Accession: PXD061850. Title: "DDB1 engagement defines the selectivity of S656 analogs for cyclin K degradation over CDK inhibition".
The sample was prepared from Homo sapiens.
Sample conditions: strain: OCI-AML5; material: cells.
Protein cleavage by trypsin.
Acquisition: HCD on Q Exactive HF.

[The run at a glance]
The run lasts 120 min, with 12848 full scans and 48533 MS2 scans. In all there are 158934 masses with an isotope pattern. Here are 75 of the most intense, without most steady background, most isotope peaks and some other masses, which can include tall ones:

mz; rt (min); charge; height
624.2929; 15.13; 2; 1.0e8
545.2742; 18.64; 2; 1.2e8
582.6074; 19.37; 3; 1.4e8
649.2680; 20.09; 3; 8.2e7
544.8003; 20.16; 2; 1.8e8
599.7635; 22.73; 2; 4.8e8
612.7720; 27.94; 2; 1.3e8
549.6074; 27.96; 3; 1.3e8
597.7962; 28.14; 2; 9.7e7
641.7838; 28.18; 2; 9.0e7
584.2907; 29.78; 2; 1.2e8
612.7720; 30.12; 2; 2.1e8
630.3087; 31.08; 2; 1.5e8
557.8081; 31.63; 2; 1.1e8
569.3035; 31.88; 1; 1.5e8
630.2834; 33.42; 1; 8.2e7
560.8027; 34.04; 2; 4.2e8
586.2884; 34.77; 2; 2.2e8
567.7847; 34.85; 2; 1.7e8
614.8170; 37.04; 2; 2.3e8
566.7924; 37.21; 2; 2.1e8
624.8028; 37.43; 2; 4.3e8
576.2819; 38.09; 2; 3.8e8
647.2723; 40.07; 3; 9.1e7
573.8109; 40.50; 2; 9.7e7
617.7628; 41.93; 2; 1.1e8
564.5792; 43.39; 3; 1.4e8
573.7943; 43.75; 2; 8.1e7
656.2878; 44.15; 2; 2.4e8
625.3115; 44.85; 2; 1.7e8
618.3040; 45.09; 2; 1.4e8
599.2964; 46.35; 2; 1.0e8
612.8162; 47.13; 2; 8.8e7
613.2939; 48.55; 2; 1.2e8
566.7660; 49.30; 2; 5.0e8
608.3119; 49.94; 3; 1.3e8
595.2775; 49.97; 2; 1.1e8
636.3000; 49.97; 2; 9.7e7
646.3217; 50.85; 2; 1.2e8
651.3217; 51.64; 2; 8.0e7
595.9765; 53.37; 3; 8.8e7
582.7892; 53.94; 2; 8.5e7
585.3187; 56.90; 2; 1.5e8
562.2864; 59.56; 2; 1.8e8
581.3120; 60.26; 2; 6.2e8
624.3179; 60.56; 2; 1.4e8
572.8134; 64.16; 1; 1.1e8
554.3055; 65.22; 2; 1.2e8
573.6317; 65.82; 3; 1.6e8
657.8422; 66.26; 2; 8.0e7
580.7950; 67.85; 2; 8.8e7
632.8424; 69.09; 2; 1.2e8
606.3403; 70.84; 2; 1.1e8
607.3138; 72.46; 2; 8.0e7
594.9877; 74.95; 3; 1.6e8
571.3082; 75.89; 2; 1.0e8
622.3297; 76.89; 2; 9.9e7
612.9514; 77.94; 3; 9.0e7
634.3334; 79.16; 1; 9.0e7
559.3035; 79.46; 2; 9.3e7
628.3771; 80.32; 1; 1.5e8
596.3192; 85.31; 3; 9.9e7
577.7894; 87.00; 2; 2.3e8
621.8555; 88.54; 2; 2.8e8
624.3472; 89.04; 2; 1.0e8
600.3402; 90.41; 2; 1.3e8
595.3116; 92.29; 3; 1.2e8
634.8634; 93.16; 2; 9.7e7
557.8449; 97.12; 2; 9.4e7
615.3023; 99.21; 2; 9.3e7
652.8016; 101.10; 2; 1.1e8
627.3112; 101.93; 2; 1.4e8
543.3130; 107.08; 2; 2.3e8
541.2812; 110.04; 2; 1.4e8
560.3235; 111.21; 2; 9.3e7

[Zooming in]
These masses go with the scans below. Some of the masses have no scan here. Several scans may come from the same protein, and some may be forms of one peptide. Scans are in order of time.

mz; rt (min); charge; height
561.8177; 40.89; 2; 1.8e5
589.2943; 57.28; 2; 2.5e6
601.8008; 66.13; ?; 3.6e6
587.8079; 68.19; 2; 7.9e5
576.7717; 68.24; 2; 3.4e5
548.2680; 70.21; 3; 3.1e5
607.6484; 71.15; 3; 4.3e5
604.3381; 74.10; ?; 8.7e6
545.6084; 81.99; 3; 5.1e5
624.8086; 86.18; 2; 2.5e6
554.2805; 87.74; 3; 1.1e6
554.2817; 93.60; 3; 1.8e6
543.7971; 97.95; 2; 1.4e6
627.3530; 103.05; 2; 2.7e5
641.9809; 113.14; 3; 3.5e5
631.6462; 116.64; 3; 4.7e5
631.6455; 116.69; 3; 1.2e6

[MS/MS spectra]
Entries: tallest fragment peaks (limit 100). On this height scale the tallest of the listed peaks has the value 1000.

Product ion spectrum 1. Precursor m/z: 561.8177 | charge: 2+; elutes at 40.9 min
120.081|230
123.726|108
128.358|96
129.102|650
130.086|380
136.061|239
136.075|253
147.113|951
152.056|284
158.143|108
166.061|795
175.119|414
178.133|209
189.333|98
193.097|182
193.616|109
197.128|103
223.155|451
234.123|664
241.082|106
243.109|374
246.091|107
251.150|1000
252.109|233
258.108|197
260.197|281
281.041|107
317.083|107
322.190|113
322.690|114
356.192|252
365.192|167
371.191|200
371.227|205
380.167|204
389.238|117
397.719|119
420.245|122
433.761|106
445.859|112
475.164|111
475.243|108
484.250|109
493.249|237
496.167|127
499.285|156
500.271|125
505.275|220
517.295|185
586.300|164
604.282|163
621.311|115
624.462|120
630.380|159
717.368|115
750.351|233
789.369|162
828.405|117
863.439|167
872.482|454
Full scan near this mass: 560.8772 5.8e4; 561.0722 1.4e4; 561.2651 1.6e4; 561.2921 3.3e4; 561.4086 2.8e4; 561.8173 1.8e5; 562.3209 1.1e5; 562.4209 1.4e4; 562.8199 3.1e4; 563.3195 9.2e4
Best match: LHNQLQELK
Confidence: 0.99
Protein: Kinesin-like protein KIFC1 (KIFC1, Q9BW19)
Ions assigned:
ion	m/z
y1	147.11
y2	260.20
y3	389.24
y4	517.30
y5	630.38
y7	872.48
y8++	505.28
b2	251.15
b3	365.19
b4	493.25
b7	863.44
y1-H2O	129.10
y1-NH3	130.09
y3-H2O	371.23
y4-H2O	499.29
y4-NH3	500.27
b4-H2O	475.24
b6-NH3	717.37
a2	223.16
internal-NQL	356.19
internal-LQE	371.19
internal-HNQ	380.17
internal-NQLQ	484.25

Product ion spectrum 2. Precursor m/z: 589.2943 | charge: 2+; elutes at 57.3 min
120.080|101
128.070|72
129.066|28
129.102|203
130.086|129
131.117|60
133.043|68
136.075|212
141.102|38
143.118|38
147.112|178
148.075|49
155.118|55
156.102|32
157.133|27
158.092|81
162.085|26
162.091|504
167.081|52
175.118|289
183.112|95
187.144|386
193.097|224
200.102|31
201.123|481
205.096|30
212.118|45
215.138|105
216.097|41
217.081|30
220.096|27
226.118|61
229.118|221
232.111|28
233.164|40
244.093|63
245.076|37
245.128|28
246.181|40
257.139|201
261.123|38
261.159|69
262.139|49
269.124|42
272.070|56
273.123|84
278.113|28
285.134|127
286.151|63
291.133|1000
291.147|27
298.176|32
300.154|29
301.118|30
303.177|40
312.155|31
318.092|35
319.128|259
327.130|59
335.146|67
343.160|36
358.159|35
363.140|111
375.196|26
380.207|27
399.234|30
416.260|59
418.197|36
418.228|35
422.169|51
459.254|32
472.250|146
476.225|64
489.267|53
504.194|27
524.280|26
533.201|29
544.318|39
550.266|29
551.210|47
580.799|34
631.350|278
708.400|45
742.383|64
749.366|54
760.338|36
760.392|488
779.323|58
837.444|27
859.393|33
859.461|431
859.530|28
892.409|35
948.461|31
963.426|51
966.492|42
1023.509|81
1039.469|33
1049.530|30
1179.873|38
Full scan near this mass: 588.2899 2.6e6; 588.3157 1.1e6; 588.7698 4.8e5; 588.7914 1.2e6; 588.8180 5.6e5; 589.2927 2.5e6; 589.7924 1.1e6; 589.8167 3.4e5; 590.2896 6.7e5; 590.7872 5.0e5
Best match: [Delta:H(2)C(2)]-EYVESQLQR
Confidence: 0.85
Protein: Thioredoxin domain-containing protein 5 (TXNDC5, Q8NBS9)
Ions assigned:
ion	m/z
y1	175.12
y2	303.18
y3	416.26
y4	544.32
y5	631.35
y6	760.39
y7	859.46
b2	319.13
b3	418.20
y1-NH3	158.09
y2-NH3	286.15
y3-NH3	399.23
y6-H2O	742.38
b2-H2O	301.12
a1	128.07
a2	291.13
imm Y	136.08

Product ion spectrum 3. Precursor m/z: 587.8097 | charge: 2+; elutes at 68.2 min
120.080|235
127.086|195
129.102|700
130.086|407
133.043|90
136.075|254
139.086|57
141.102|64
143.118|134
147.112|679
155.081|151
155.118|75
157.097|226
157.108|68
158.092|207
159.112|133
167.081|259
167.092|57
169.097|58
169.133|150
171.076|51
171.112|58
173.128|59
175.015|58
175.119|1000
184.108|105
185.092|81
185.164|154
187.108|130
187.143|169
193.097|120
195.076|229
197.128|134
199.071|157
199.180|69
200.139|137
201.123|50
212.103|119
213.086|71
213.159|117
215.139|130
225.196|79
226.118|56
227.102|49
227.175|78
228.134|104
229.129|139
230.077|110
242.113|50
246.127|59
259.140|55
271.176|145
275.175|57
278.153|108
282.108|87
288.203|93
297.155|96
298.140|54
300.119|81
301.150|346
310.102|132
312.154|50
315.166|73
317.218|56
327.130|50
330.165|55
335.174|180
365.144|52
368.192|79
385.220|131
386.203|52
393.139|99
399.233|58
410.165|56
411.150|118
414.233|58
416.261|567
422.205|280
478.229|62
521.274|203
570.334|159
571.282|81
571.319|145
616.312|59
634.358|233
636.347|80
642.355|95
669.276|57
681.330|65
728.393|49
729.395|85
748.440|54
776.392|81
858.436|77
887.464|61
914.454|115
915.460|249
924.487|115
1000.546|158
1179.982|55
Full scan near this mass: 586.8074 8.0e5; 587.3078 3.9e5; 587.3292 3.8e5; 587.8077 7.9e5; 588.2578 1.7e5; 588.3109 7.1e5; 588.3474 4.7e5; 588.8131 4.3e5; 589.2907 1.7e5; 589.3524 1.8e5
Best match: [Delta:H(2)C(2)]-QGDTILVSGMK
Confidence: 0.85
Protein: Nuclear pore membrane glycoprotein 210 (NUP210, Q8TEM1)
Ions assigned:
ion	m/z
y1	147.11
y2	278.15
y3	335.17
y4	422.21
y5	521.27
y6	634.36
b1	155.08
b2	212.10
b3	327.13
y1-H2O	129.10
y1-NH3	130.09
b2-NH3	195.08
b3-NH3	310.10
b4-H2O	410.17
b4-NH3	411.15
a1	127.09
a2	184.11
internal-DTI-H2O	312.15
internal-DTI	330.17

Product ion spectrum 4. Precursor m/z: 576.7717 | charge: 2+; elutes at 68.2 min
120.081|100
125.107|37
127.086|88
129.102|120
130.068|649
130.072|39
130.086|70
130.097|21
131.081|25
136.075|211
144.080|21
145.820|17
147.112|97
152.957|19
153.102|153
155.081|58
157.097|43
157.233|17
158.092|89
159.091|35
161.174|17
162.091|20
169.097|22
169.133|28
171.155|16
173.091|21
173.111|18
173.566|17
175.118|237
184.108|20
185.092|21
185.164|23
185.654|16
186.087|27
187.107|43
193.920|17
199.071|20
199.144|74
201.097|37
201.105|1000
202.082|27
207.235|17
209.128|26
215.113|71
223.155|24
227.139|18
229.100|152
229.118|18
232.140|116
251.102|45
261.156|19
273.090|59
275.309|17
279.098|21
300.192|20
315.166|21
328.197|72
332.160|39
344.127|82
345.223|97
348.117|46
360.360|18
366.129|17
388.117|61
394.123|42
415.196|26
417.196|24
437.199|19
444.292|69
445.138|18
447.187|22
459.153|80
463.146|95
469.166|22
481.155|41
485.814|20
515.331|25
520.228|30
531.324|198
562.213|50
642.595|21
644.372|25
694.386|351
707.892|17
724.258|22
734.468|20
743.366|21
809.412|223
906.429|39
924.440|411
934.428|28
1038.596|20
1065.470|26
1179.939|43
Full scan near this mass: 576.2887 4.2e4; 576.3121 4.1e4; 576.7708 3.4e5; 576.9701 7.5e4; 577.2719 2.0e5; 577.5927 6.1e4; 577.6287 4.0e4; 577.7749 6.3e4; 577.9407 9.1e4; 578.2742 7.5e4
Best match: [Delta:H(2)C(2)]-AMDDYSVIGR
Confidence: 0.80
Protein: Selenocysteine-specific elongation factor (EEFSEC, P57772), if the peptide is right
Ions assigned:
ion	m/z
y1	175.12
y2	232.14
y3	345.22
y4	444.29
y5	531.32
y6	694.39
y7	809.41
y8	924.44
b2	229.10
b3	344.13
b4	459.15
y1-NH3	158.09
y2-NH3	215.11
y3-NH3	328.20
y8-H2O	906.43
a2	201.11
internal-SV-H2O	169.10
internal-SV	187.11
internal-YS	251.10
internal-DY	279.10
internal-SVI	300.19
internal-DYS-H2O	348.12
internal-DYS	366.13
internal-DDY	394.12
internal-DDYS	481.16
imm Y	136.08

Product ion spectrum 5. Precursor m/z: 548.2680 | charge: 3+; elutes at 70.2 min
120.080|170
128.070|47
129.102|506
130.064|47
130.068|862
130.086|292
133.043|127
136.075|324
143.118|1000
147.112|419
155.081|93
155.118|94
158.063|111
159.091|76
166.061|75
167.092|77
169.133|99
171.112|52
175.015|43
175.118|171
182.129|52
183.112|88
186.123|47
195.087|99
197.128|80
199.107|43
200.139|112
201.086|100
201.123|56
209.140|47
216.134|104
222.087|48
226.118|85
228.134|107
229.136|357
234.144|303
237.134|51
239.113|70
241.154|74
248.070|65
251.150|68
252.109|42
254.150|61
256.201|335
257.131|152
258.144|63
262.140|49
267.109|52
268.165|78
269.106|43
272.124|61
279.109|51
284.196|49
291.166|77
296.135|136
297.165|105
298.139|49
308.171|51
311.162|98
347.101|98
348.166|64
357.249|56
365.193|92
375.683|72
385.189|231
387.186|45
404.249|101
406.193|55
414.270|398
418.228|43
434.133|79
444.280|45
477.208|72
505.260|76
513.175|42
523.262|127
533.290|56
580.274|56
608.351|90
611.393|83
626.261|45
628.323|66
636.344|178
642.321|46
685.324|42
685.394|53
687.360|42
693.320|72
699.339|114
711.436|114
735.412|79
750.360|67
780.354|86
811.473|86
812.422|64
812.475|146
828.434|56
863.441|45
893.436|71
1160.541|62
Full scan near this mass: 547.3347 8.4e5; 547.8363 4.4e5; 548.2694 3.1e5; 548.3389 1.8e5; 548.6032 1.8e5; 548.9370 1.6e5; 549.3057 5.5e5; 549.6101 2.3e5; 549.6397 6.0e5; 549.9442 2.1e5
Best match: [Delta:H(2)C(2)]-MVQVHELSC[Carbamidomethyl]EGISK
Confidence: 0.90
Protein: Protein transport protein Sec23B (SEC23B, Q15437)
Ions assigned:
ion	m/z
y1	147.11
y2	234.14
y4	404.25
y5	533.29
y6	693.32
y7	780.35
y8	893.44
y10++	580.27
b1	158.06
b2	257.13
b3	385.19
b5++	311.16
b6	750.36
b6++	375.68
b7	863.44
y1-H2O	129.10
y1-NH3	130.09
y2-H2O	216.13
y5-H2O++	258.14
y12-NH3++	685.32
a1	130.07
a2	229.14
internal-C[Carbamidomethyl]EG	347.10
internal-QVH	365.19
internal-EGIS	387.19
internal-SC[Carbamidomethyl]EG	434.13
imm C(cam)	133.04

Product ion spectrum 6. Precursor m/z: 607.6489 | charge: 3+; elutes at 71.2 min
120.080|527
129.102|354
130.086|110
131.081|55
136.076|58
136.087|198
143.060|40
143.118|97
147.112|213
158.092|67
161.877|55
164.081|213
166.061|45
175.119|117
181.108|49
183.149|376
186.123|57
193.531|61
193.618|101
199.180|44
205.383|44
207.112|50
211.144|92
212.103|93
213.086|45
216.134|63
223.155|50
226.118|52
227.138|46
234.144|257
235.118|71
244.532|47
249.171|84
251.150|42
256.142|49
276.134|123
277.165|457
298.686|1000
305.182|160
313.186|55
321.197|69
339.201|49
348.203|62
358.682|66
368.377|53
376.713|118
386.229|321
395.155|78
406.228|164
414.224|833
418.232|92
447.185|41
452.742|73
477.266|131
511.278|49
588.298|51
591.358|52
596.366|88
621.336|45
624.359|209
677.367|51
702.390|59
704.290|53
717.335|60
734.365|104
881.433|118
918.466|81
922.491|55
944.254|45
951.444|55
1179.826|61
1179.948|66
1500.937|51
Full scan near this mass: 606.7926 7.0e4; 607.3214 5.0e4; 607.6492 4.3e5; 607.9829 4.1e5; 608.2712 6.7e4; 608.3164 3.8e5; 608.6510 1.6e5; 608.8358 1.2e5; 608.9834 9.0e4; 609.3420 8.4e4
Best match: [Delta:H(2)C(2)]-HLHPIQTSFQEATASK
Confidence: 0.90
Protein: Nuclear pore membrane glycoprotein 210 (NUP210, Q8TEM1)
Ions assigned:
ion	m/z
y1	147.11
y2	234.14
y3	305.18
y4	406.23
y5	477.27
y7	734.37
y8	881.43
b1	164.08
b2	277.17
b3	414.22
b4	511.28
b4++	256.14
b5	624.36
b6++	376.71
y1-H2O	129.10
y1-NH3	130.09
y2-H2O	216.13
y6-H2O	588.30
y7-NH3	717.34
y7-H2O++	358.68
y9-NH3	951.44
b7-H2O++	418.23
b8-H2O	922.49
a1	136.09
a2	249.17
a3	386.23
a5	596.37
internal-PI-CO	183.15
internal-PI	211.14
internal-LH-CO	223.16
internal-HP	235.12
internal-LH	251.15
internal-FQ	276.13
internal-PIQ	339.20
internal-LHP	348.20
imm F	120.08

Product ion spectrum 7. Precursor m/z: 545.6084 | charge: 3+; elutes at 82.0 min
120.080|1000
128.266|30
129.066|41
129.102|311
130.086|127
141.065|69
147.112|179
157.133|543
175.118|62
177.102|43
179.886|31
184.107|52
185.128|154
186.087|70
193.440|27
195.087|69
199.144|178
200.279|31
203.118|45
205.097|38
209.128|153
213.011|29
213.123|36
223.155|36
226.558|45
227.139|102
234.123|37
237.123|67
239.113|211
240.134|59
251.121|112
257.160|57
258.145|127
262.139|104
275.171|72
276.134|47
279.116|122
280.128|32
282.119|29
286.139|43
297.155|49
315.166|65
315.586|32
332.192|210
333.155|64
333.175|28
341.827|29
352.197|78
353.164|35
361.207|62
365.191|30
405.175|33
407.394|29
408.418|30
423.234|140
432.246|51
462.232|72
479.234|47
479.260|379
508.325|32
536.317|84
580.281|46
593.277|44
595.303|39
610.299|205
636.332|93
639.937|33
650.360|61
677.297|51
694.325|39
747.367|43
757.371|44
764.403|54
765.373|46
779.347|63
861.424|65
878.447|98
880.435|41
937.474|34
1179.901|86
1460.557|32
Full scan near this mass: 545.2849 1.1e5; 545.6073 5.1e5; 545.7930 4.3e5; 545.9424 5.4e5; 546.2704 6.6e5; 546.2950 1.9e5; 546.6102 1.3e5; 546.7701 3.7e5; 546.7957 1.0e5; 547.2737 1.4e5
Best match: AITHLNNNFMFGQK
Confidence: 0.99
Protein: Heterogeneous nuclear ribonucleoprotein L (HNRNPL, P14866)
Ions assigned:
ion	m/z
y1	147.11
y2	275.17
y3	332.19
y4	479.26
y4++	240.13
y5	610.30
y6	757.37
b2	185.13
b4	423.23
b5	536.32
b6	650.36
b7	764.40
b8	878.45
y1-H2O	129.10
y1-NH3	130.09
y2-H2O	257.16
y2-NH3	258.15
y3-NH3	315.17
y4-NH3	462.23
y5-NH3	593.28
b4-H2O++	203.12
b8-NH3	861.42
a2	157.13
a5	508.33
internal-FG-CO	177.10
internal-GQ	186.09
internal-FG	205.10
internal-TH	239.11
internal-FM-CO	251.12
internal-FM	279.12
internal-FGQ	333.16
internal-ITH	352.20
internal-HLN	365.19
internal-HLNN	479.23
imm F	120.08

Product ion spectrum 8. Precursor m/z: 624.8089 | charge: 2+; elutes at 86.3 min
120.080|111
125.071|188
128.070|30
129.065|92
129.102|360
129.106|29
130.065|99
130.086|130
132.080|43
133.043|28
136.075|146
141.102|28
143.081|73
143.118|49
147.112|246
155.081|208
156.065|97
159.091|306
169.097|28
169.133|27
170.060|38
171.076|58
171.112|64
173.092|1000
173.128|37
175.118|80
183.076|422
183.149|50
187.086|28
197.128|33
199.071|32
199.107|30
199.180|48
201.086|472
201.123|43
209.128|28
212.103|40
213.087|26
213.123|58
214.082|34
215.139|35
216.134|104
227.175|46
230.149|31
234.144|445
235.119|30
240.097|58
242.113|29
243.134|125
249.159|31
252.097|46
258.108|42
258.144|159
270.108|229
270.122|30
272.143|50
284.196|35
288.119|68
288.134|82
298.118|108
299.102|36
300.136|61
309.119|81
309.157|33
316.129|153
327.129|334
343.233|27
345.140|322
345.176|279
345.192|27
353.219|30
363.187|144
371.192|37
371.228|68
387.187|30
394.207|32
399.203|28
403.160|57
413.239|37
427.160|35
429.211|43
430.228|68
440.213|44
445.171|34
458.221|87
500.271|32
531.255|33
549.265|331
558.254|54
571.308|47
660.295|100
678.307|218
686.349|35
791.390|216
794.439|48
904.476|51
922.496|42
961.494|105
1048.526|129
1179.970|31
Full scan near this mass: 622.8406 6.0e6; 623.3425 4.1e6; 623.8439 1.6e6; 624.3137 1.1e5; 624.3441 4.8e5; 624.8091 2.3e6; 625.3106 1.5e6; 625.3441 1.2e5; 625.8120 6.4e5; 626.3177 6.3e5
Best match: [Delta:H(2)C(2)]-SSSGLLEWESK
Confidence: 0.90
Protein: Heterogeneous nuclear ribonucleoprotein L (HNRNPL, P14866)
Ions assigned:
ion	m/z
y1	147.11
y2	234.14
y3	363.19
y4	549.27
y5	678.31
y6	791.39
y7	904.48
y8	961.49
y9	1048.53
b2	201.09
b3	288.12
b4	345.14
b5	458.22
b6	571.31
y1-H2O	129.10
y1-NH3	130.09
y2-H2O	216.13
y3-H2O	345.18
y4-H2O	531.26
y5-H2O	660.30
b2-H2O	183.08
b3-H2O	270.11
b4-H2O	327.13
b5-H2O	440.21
a2	173.09
a5	430.23
internal-GL-CO	143.12
internal-GL	171.11
internal-LL-CO	199.18
internal-LE-CO	215.14
internal-LL	227.18
internal-LE	243.13
internal-SGL	258.14
internal-GLL	284.20
internal-EW-CO	288.13
internal-EW-H2O	298.12
internal-EW	316.13
internal-SGLL	371.23
internal-WES	403.16
internal-GLLE	413.24
internal-EWE-H2O	427.16
internal-LEW	429.21
internal-EWE	445.17
internal-LEWE	558.25
imm W	159.09

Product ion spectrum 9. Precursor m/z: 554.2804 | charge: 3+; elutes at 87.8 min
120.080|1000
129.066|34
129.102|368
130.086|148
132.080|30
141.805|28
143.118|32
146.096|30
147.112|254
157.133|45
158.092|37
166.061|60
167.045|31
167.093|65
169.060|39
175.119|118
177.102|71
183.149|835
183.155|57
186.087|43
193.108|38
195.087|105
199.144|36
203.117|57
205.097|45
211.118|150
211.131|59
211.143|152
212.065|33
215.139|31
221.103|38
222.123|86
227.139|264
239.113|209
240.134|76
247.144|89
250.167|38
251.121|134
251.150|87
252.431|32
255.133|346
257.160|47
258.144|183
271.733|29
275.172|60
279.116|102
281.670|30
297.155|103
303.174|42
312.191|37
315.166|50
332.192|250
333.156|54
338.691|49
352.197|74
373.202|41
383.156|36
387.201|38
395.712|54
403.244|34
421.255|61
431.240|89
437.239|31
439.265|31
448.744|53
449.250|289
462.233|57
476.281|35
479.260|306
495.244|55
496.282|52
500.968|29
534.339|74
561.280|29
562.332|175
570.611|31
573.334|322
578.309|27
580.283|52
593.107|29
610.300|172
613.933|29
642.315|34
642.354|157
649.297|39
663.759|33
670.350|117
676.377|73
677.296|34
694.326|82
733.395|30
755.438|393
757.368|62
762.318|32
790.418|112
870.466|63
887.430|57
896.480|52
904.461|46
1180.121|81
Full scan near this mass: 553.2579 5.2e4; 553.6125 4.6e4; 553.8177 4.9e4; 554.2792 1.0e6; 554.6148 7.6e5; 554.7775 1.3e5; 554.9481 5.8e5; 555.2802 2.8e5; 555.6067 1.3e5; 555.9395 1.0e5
Compared with scan 7, this peptide measures about 26.02 Da heavier. The peaks in common include scan 7's y1, y2, y3, y4, y4++, y5 and y6. Shifted by that mass: scan 7's b2 to 211.14, b4 to 449.25, b5 to 562.33, b6 to 676.38, b7 to 790.42.
Best match: [Delta:H(2)C(2)]-AITHLNNNFMFGQK
Confidence: 0.85
Protein: Heterogeneous nuclear ribonucleoprotein L (HNRNPL, P14866)
Ions assigned:
ion	m/z
y1	147.11
y2	275.17
y3	332.19
y4	479.26
y4++	240.13
y5	610.30
y6	757.37
b2	211.14
b3	312.19
b4	449.25
b5	562.33
b5++	281.67
b6	676.38
b6++	338.69
b7	790.42
b7++	395.71
b8	904.46
y1-H2O	129.10
y1-NH3	130.09
y2-H2O	257.16
y2-NH3	258.14
y3-NH3	315.17
y4-NH3	462.23
b4-H2O	431.24
b7-NH3++	387.20
b8-NH3	887.43
a2	183.15
a4	421.26
a5	534.34
internal-GQ-CO	158.09
internal-FG-CO	177.10
internal-GQ	186.09
internal-FG	205.10
internal-TH-CO	211.12
internal-IT	215.14
internal-TH-H2O	221.10
internal-TH	239.11
internal-FM-CO	251.12
internal-HL	251.15
internal-FM	279.12
internal-FGQ	333.16
internal-ITH	352.20
imm F	120.08

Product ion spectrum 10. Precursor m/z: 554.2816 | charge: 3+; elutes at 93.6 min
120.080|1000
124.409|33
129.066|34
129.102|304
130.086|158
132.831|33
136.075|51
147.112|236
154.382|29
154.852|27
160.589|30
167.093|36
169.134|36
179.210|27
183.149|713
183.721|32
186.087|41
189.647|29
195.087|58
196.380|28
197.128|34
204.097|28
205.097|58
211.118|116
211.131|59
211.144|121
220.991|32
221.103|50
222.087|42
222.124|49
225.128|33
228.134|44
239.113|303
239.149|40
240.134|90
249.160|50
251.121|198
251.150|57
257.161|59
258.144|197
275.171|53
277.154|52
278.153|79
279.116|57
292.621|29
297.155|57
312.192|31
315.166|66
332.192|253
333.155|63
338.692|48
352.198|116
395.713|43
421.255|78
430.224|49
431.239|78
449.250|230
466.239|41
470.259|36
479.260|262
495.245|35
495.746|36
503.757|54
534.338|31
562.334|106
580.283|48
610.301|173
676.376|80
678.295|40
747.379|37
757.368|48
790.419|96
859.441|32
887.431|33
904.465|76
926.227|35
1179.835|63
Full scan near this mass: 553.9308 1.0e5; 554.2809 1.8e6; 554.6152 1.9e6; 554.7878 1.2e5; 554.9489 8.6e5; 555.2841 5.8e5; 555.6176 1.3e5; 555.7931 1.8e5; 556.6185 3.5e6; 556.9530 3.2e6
The same precursor as scan 9, but 6 min later. The peaks in common include that scan's b8, y1, y2, y3, y4, y4++, y5 and y6.
Best match: [Delta:H(2)C(2)]-AITHLNNNFMFGQK
Confidence: 0.90
Protein: Heterogeneous nuclear ribonucleoprotein L (HNRNPL, P14866)
Ions assigned:
ion	m/z
y1	147.11
y2	275.17
y3	332.19
y4	479.26
y4++	240.13
y5	610.30
y6	757.37
b2	211.14
b3	312.19
b4	449.25
b4++	225.13
b5	562.33
b6	676.38
b6++	338.69
b7	790.42
b7++	395.71
b8	904.47
y1-H2O	129.10
y1-NH3	130.09
y2-H2O	257.16
y2-NH3	258.14
y3-NH3	315.17
b4-H2O	431.24
b8-NH3	887.43
a2	183.15
a4	421.26
a5	534.34
internal-GQ	186.09
internal-FG	205.10
internal-TH-CO	211.12
internal-TH-H2O	221.10
internal-LN	228.13
internal-TH	239.11
internal-FM-CO	251.12
internal-HL	251.15
internal-FM	279.12
internal-FGQ	333.16
internal-ITH	352.20
internal-THLN	466.24
imm F	120.08

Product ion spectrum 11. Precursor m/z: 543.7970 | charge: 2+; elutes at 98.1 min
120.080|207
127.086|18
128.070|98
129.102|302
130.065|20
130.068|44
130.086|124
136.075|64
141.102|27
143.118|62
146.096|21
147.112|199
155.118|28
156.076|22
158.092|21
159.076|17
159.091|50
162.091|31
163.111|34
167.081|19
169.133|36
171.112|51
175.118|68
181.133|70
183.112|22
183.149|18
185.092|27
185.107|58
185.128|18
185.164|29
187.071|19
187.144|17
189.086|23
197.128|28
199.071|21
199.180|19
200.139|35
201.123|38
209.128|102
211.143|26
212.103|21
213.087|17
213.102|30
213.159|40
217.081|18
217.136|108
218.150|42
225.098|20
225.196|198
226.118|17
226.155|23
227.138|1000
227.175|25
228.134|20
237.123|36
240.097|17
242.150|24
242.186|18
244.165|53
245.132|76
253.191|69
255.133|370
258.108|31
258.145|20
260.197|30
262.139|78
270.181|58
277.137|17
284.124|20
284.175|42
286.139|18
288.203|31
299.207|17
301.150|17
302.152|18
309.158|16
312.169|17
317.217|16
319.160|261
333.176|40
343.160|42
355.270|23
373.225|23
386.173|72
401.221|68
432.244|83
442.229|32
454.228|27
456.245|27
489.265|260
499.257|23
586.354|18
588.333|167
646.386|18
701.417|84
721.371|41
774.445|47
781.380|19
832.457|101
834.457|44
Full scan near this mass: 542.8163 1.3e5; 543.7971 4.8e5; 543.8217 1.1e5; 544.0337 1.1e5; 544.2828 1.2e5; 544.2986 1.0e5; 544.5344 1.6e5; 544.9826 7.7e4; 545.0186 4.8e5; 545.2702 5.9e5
Best match: [Delta:H(2)C(2)]-EVMLVGIGDK
Confidence: 0.90
Protein: ATP synthase F(1) complex subunit gamma, mitochondrial (ATP5F1C, P36542)
Ions assigned:
ion	m/z
y1	147.11
y2	262.14
y3	319.16
y4	432.24
y5	489.27
y6	588.33
y7	701.42
y8	832.46
b2	255.13
b3	386.17
b4	499.26
y1-H2O	129.10
y1-NH3	130.09
y3-H2O	301.15
b2-H2O	237.12
a1	128.07
a2	227.14
internal-GI-CO	143.12
internal-GI	171.11
internal-LV-CO	185.16
internal-LV	213.16
internal-ML-CO	217.14
internal-GIG	228.13
internal-ML	245.13
internal-LVG	270.18
internal-IGD	286.14
internal-GIGD	343.16
internal-MLVG	401.22

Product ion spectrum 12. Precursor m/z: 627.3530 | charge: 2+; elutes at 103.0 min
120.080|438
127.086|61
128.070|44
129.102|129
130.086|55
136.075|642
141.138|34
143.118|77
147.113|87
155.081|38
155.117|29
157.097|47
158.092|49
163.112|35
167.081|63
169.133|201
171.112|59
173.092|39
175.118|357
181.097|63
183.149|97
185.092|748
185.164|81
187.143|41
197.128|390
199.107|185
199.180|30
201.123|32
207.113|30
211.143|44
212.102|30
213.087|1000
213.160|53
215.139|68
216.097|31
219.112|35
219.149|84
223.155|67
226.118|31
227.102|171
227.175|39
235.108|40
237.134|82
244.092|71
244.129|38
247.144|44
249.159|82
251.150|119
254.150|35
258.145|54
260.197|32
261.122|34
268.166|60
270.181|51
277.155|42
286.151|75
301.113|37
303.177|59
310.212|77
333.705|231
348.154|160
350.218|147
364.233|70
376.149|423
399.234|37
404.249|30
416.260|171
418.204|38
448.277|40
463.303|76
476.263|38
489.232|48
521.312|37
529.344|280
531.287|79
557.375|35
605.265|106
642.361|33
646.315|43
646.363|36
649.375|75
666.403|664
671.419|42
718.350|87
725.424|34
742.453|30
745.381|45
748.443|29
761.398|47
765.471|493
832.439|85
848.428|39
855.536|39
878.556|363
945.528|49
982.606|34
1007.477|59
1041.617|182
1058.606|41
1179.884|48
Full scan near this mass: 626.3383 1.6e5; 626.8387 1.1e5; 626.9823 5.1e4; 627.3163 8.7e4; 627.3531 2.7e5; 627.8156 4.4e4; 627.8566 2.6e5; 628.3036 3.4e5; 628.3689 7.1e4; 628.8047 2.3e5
Best match: [Delta:H(2)C(2)]-DAYLVHLIQR
Confidence: 0.85
Protein: Probable ATP-dependent RNA helicase DDX49 (DDX49, Q9Y6V7)
Ions assigned:
ion	m/z
y1	175.12
y2	303.18
y3	416.26
y4	529.34
y5	666.40
y5++	333.71
y6	765.47
y7	878.56
y8	1041.62
y8++	521.31
b2	213.09
b3	376.15
b4	489.23
b8++	476.26
y1-NH3	158.09
y2-NH3	286.15
y3-NH3	399.23
y5-NH3	649.38
y6-NH3	748.44
b9-H2O++	531.29
a2	185.09
a3	348.15
internal-LV-CO	185.16
internal-LI-CO	199.18
internal-AY-CO	207.11
internal-LV	213.16
internal-HL-CO	223.16
internal-LI	227.18
internal-AY	235.11
internal-VH	237.13
internal-YL-CO	249.16
internal-HL	251.15
internal-YL	277.16
internal-LVH	350.22
internal-HLI	364.23
internal-LVHL	463.30
imm Y	136.08

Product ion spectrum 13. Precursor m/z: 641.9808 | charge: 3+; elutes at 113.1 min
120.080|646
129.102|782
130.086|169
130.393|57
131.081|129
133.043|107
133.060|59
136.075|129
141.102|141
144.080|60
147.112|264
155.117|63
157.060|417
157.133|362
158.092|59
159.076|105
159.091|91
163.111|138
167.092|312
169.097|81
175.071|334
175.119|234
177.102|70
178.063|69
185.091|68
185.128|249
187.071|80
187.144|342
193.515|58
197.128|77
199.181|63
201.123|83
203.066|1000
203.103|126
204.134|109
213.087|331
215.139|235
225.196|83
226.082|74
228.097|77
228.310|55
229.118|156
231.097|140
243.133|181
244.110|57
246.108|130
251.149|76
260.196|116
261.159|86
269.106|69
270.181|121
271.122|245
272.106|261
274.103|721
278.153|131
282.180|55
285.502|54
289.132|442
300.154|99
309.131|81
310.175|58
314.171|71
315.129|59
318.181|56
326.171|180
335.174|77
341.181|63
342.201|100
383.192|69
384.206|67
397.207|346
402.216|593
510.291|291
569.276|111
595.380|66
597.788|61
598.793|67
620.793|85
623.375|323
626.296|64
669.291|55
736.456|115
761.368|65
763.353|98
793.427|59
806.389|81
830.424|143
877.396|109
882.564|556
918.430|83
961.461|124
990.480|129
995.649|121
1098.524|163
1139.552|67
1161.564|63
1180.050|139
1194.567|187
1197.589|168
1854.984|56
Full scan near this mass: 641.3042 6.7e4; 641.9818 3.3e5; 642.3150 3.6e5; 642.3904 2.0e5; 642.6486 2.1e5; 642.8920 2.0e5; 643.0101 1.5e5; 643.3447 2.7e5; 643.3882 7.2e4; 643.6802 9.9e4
Best match: SDALETLGFLNHYQM[Carbamidomethyl]K
Confidence: 0.35
Other contenders: SDALETLGFLNH[Carbamidomethyl]YQMK (prob. 0.25)
Positional isomers that this scan does not fully resolve.
Protein: Heterogeneous nuclear ribonucleoprotein L (HNRNPL, P14866), if the peptide is right
Ions assigned (first sequence):
ion	m/z
y1	147.11
y2	335.17
y4	626.30
y5	763.35
y6	877.40
y7	990.48
y8++	569.28
y9	1194.57
y9++	597.79
b2	203.07
b3	274.10
y1-H2O	129.10
y1-NH3	130.09
a2	175.07
a3	246.11
internal-DAL	300.15
internal-ALE	314.17
internal-LGF	318.18
imm F	120.08
imm Y	136.08

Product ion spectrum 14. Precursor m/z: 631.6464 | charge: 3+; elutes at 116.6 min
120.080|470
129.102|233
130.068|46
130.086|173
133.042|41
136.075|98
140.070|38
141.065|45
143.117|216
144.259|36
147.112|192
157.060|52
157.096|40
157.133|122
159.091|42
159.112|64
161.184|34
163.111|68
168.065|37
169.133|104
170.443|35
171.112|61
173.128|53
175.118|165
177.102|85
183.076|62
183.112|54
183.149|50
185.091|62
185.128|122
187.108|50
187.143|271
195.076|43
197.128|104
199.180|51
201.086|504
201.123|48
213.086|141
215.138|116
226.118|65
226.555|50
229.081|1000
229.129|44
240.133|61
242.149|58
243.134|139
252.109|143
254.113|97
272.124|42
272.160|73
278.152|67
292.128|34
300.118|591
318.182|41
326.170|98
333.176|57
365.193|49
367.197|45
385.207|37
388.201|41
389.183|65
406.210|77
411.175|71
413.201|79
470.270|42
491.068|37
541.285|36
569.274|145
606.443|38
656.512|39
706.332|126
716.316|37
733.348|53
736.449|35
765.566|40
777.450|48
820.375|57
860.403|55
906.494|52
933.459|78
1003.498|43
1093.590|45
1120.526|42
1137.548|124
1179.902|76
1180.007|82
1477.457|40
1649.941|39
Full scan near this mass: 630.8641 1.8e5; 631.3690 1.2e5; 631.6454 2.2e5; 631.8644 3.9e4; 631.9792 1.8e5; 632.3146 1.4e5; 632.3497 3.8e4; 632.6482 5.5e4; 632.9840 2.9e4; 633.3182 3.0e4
Best match: [Delta:H(2)C(2)]-SDALETLGFLNHYQMK
Confidence: 0.85
Protein: Heterogeneous nuclear ribonucleoprotein L (HNRNPL, P14866)
Ions assigned:
ion	m/z
y1	147.11
y2	278.15
y3	406.21
y4	569.27
y5	706.33
y6	820.38
y7	933.46
y9	1137.55
b2	229.08
b3	300.12
b4	413.20
y1-H2O	129.10
y1-NH3	130.09
y3-H2O	388.20
y3-NH3	389.18
y9-NH3	1120.53
a2	201.09
a3	272.12
a4	385.21
internal-LG-CO	143.12
internal-AL-CO	157.13
internal-LG	171.11
internal-AL	185.13
internal-TL-CO	187.14
internal-TL-H2O	197.13
internal-TL	215.14
internal-LE	243.13
internal-NH	252.11
internal-TLG	272.16
internal-YQ	292.13
internal-LGF	318.18
internal-LNH	365.19
imm F	120.08
imm Y	136.08

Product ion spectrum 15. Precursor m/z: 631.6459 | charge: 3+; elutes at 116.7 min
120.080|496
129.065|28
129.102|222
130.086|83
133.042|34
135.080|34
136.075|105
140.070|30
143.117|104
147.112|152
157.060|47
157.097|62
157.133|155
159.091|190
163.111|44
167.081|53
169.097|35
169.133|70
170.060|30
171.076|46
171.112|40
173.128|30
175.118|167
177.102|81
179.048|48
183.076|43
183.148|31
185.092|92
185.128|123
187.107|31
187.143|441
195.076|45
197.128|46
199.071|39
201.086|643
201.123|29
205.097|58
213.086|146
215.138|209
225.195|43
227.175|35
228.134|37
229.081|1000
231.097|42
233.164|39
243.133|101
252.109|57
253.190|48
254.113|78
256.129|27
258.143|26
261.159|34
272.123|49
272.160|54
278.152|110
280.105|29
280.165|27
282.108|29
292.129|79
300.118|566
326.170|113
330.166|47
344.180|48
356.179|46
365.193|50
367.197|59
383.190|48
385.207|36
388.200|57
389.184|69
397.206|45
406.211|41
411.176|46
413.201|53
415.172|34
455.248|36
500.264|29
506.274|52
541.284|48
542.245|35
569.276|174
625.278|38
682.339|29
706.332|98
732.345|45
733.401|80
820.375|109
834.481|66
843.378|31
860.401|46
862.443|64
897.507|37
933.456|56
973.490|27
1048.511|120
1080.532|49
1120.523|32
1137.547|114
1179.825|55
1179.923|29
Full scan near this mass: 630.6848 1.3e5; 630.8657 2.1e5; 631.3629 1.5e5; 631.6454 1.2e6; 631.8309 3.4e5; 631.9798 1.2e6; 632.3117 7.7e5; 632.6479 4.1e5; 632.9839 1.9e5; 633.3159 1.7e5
The same precursor as scan 14 and at about the same time. Shared peaks include scan 14's y1, y2, y3, y4, y5, y6, y7 and y9.
Best match: [Delta:H(2)C(2)]-SDALETLGFLNHYQMK
Confidence: 0.85
Protein: Heterogeneous nuclear ribonucleoprotein L (HNRNPL, P14866)
Ions assigned:
ion	m/z
y1	147.11
y2	278.15
y3	406.21
y4	569.28
y5	706.33
y6	820.38
y7	933.46
y8	1080.53
y9	1137.55
b2	229.08
b3	300.12
b4	413.20
b5	542.25
y1-H2O	129.10
y1-NH3	130.09
y3-H2O	388.20
y3-NH3	389.18
y9-NH3	1120.52
y12-NH3++	732.35
b3-H2O	282.11
b6-H2O	625.28
a2	201.09
a3	272.12
a4	385.21
internal-LG-CO	143.12
internal-AL-CO	157.13
internal-LG	171.11
internal-GF-CO	177.10
internal-AL	185.13
internal-TL-CO	187.14
internal-TL-H2O	197.13
internal-GF	205.10
internal-ET-H2O	213.09
internal-TL	215.14
internal-LN	228.13
internal-ET	231.10
internal-FL-CO	233.16
internal-LE	243.13
internal-NH	252.11
internal-FL	261.16
internal-TLG	272.16
internal-YQ	292.13
internal-LET-H2O	326.17
internal-LET	344.18
internal-LNH	365.19
internal-NHY	415.17
imm F	120.08
imm Y	136.08

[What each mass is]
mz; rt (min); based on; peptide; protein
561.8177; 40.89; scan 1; LHNQLQELK; KIFC1
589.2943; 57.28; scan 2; [Delta:H(2)C(2)]-EYVESQLQR; TXNDC5
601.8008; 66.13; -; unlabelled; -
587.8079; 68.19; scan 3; [Delta:H(2)C(2)]-QGDTILVSGMK; NUP210
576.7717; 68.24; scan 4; [Delta:H(2)C(2)]-AMDDYSVIGR (uncertain); EEFSEC, if the peptide is right
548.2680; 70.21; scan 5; [Delta:H(2)C(2)]-MVQVHELSC[Carbamidomethyl]EGISK; SEC23B
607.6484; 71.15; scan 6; [Delta:H(2)C(2)]-HLHPIQTSFQEATASK; NUP210
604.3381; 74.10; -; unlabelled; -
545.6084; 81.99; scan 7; AITHLNNNFMFGQK; HNRNPL
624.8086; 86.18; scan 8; [Delta:H(2)C(2)]-SSSGLLEWESK; HNRNPL
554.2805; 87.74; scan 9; [Delta:H(2)C(2)]-AITHLNNNFMFGQK; HNRNPL
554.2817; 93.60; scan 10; [Delta:H(2)C(2)]-AITHLNNNFMFGQK; HNRNPL
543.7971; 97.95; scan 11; [Delta:H(2)C(2)]-EVMLVGIGDK; ATP5F1C
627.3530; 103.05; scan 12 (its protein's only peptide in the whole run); [Delta:H(2)C(2)]-DAYLVHLIQR; DDX49 (rests on one peptide)
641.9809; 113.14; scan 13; SDALETLGFLNHYQM[Carbamidomethyl]K (only a guess); HNRNPL, if the peptide is right
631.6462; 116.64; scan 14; [Delta:H(2)C(2)]-SDALETLGFLNHYQMK; HNRNPL
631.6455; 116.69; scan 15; [Delta:H(2)C(2)]-SDALETLGFLNHYQMK; HNRNPL

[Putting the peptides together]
- Scans 3 and 6: 2 peptides of Nuclear pore membrane glycoprotein 210 (NUP210, Q8TEM1). These scans cover residues 202-212 and 1561-1576 of its 1887 residues.
- Scans 7, 8, 9, 10, 14 and 15: 3 peptides of Heterogeneous nuclear ribonucleoprotein L (HNRNPL, P14866). These scans cover residues 435-448 and 542-568 of its 589 residues. Scan 13 may belong here too.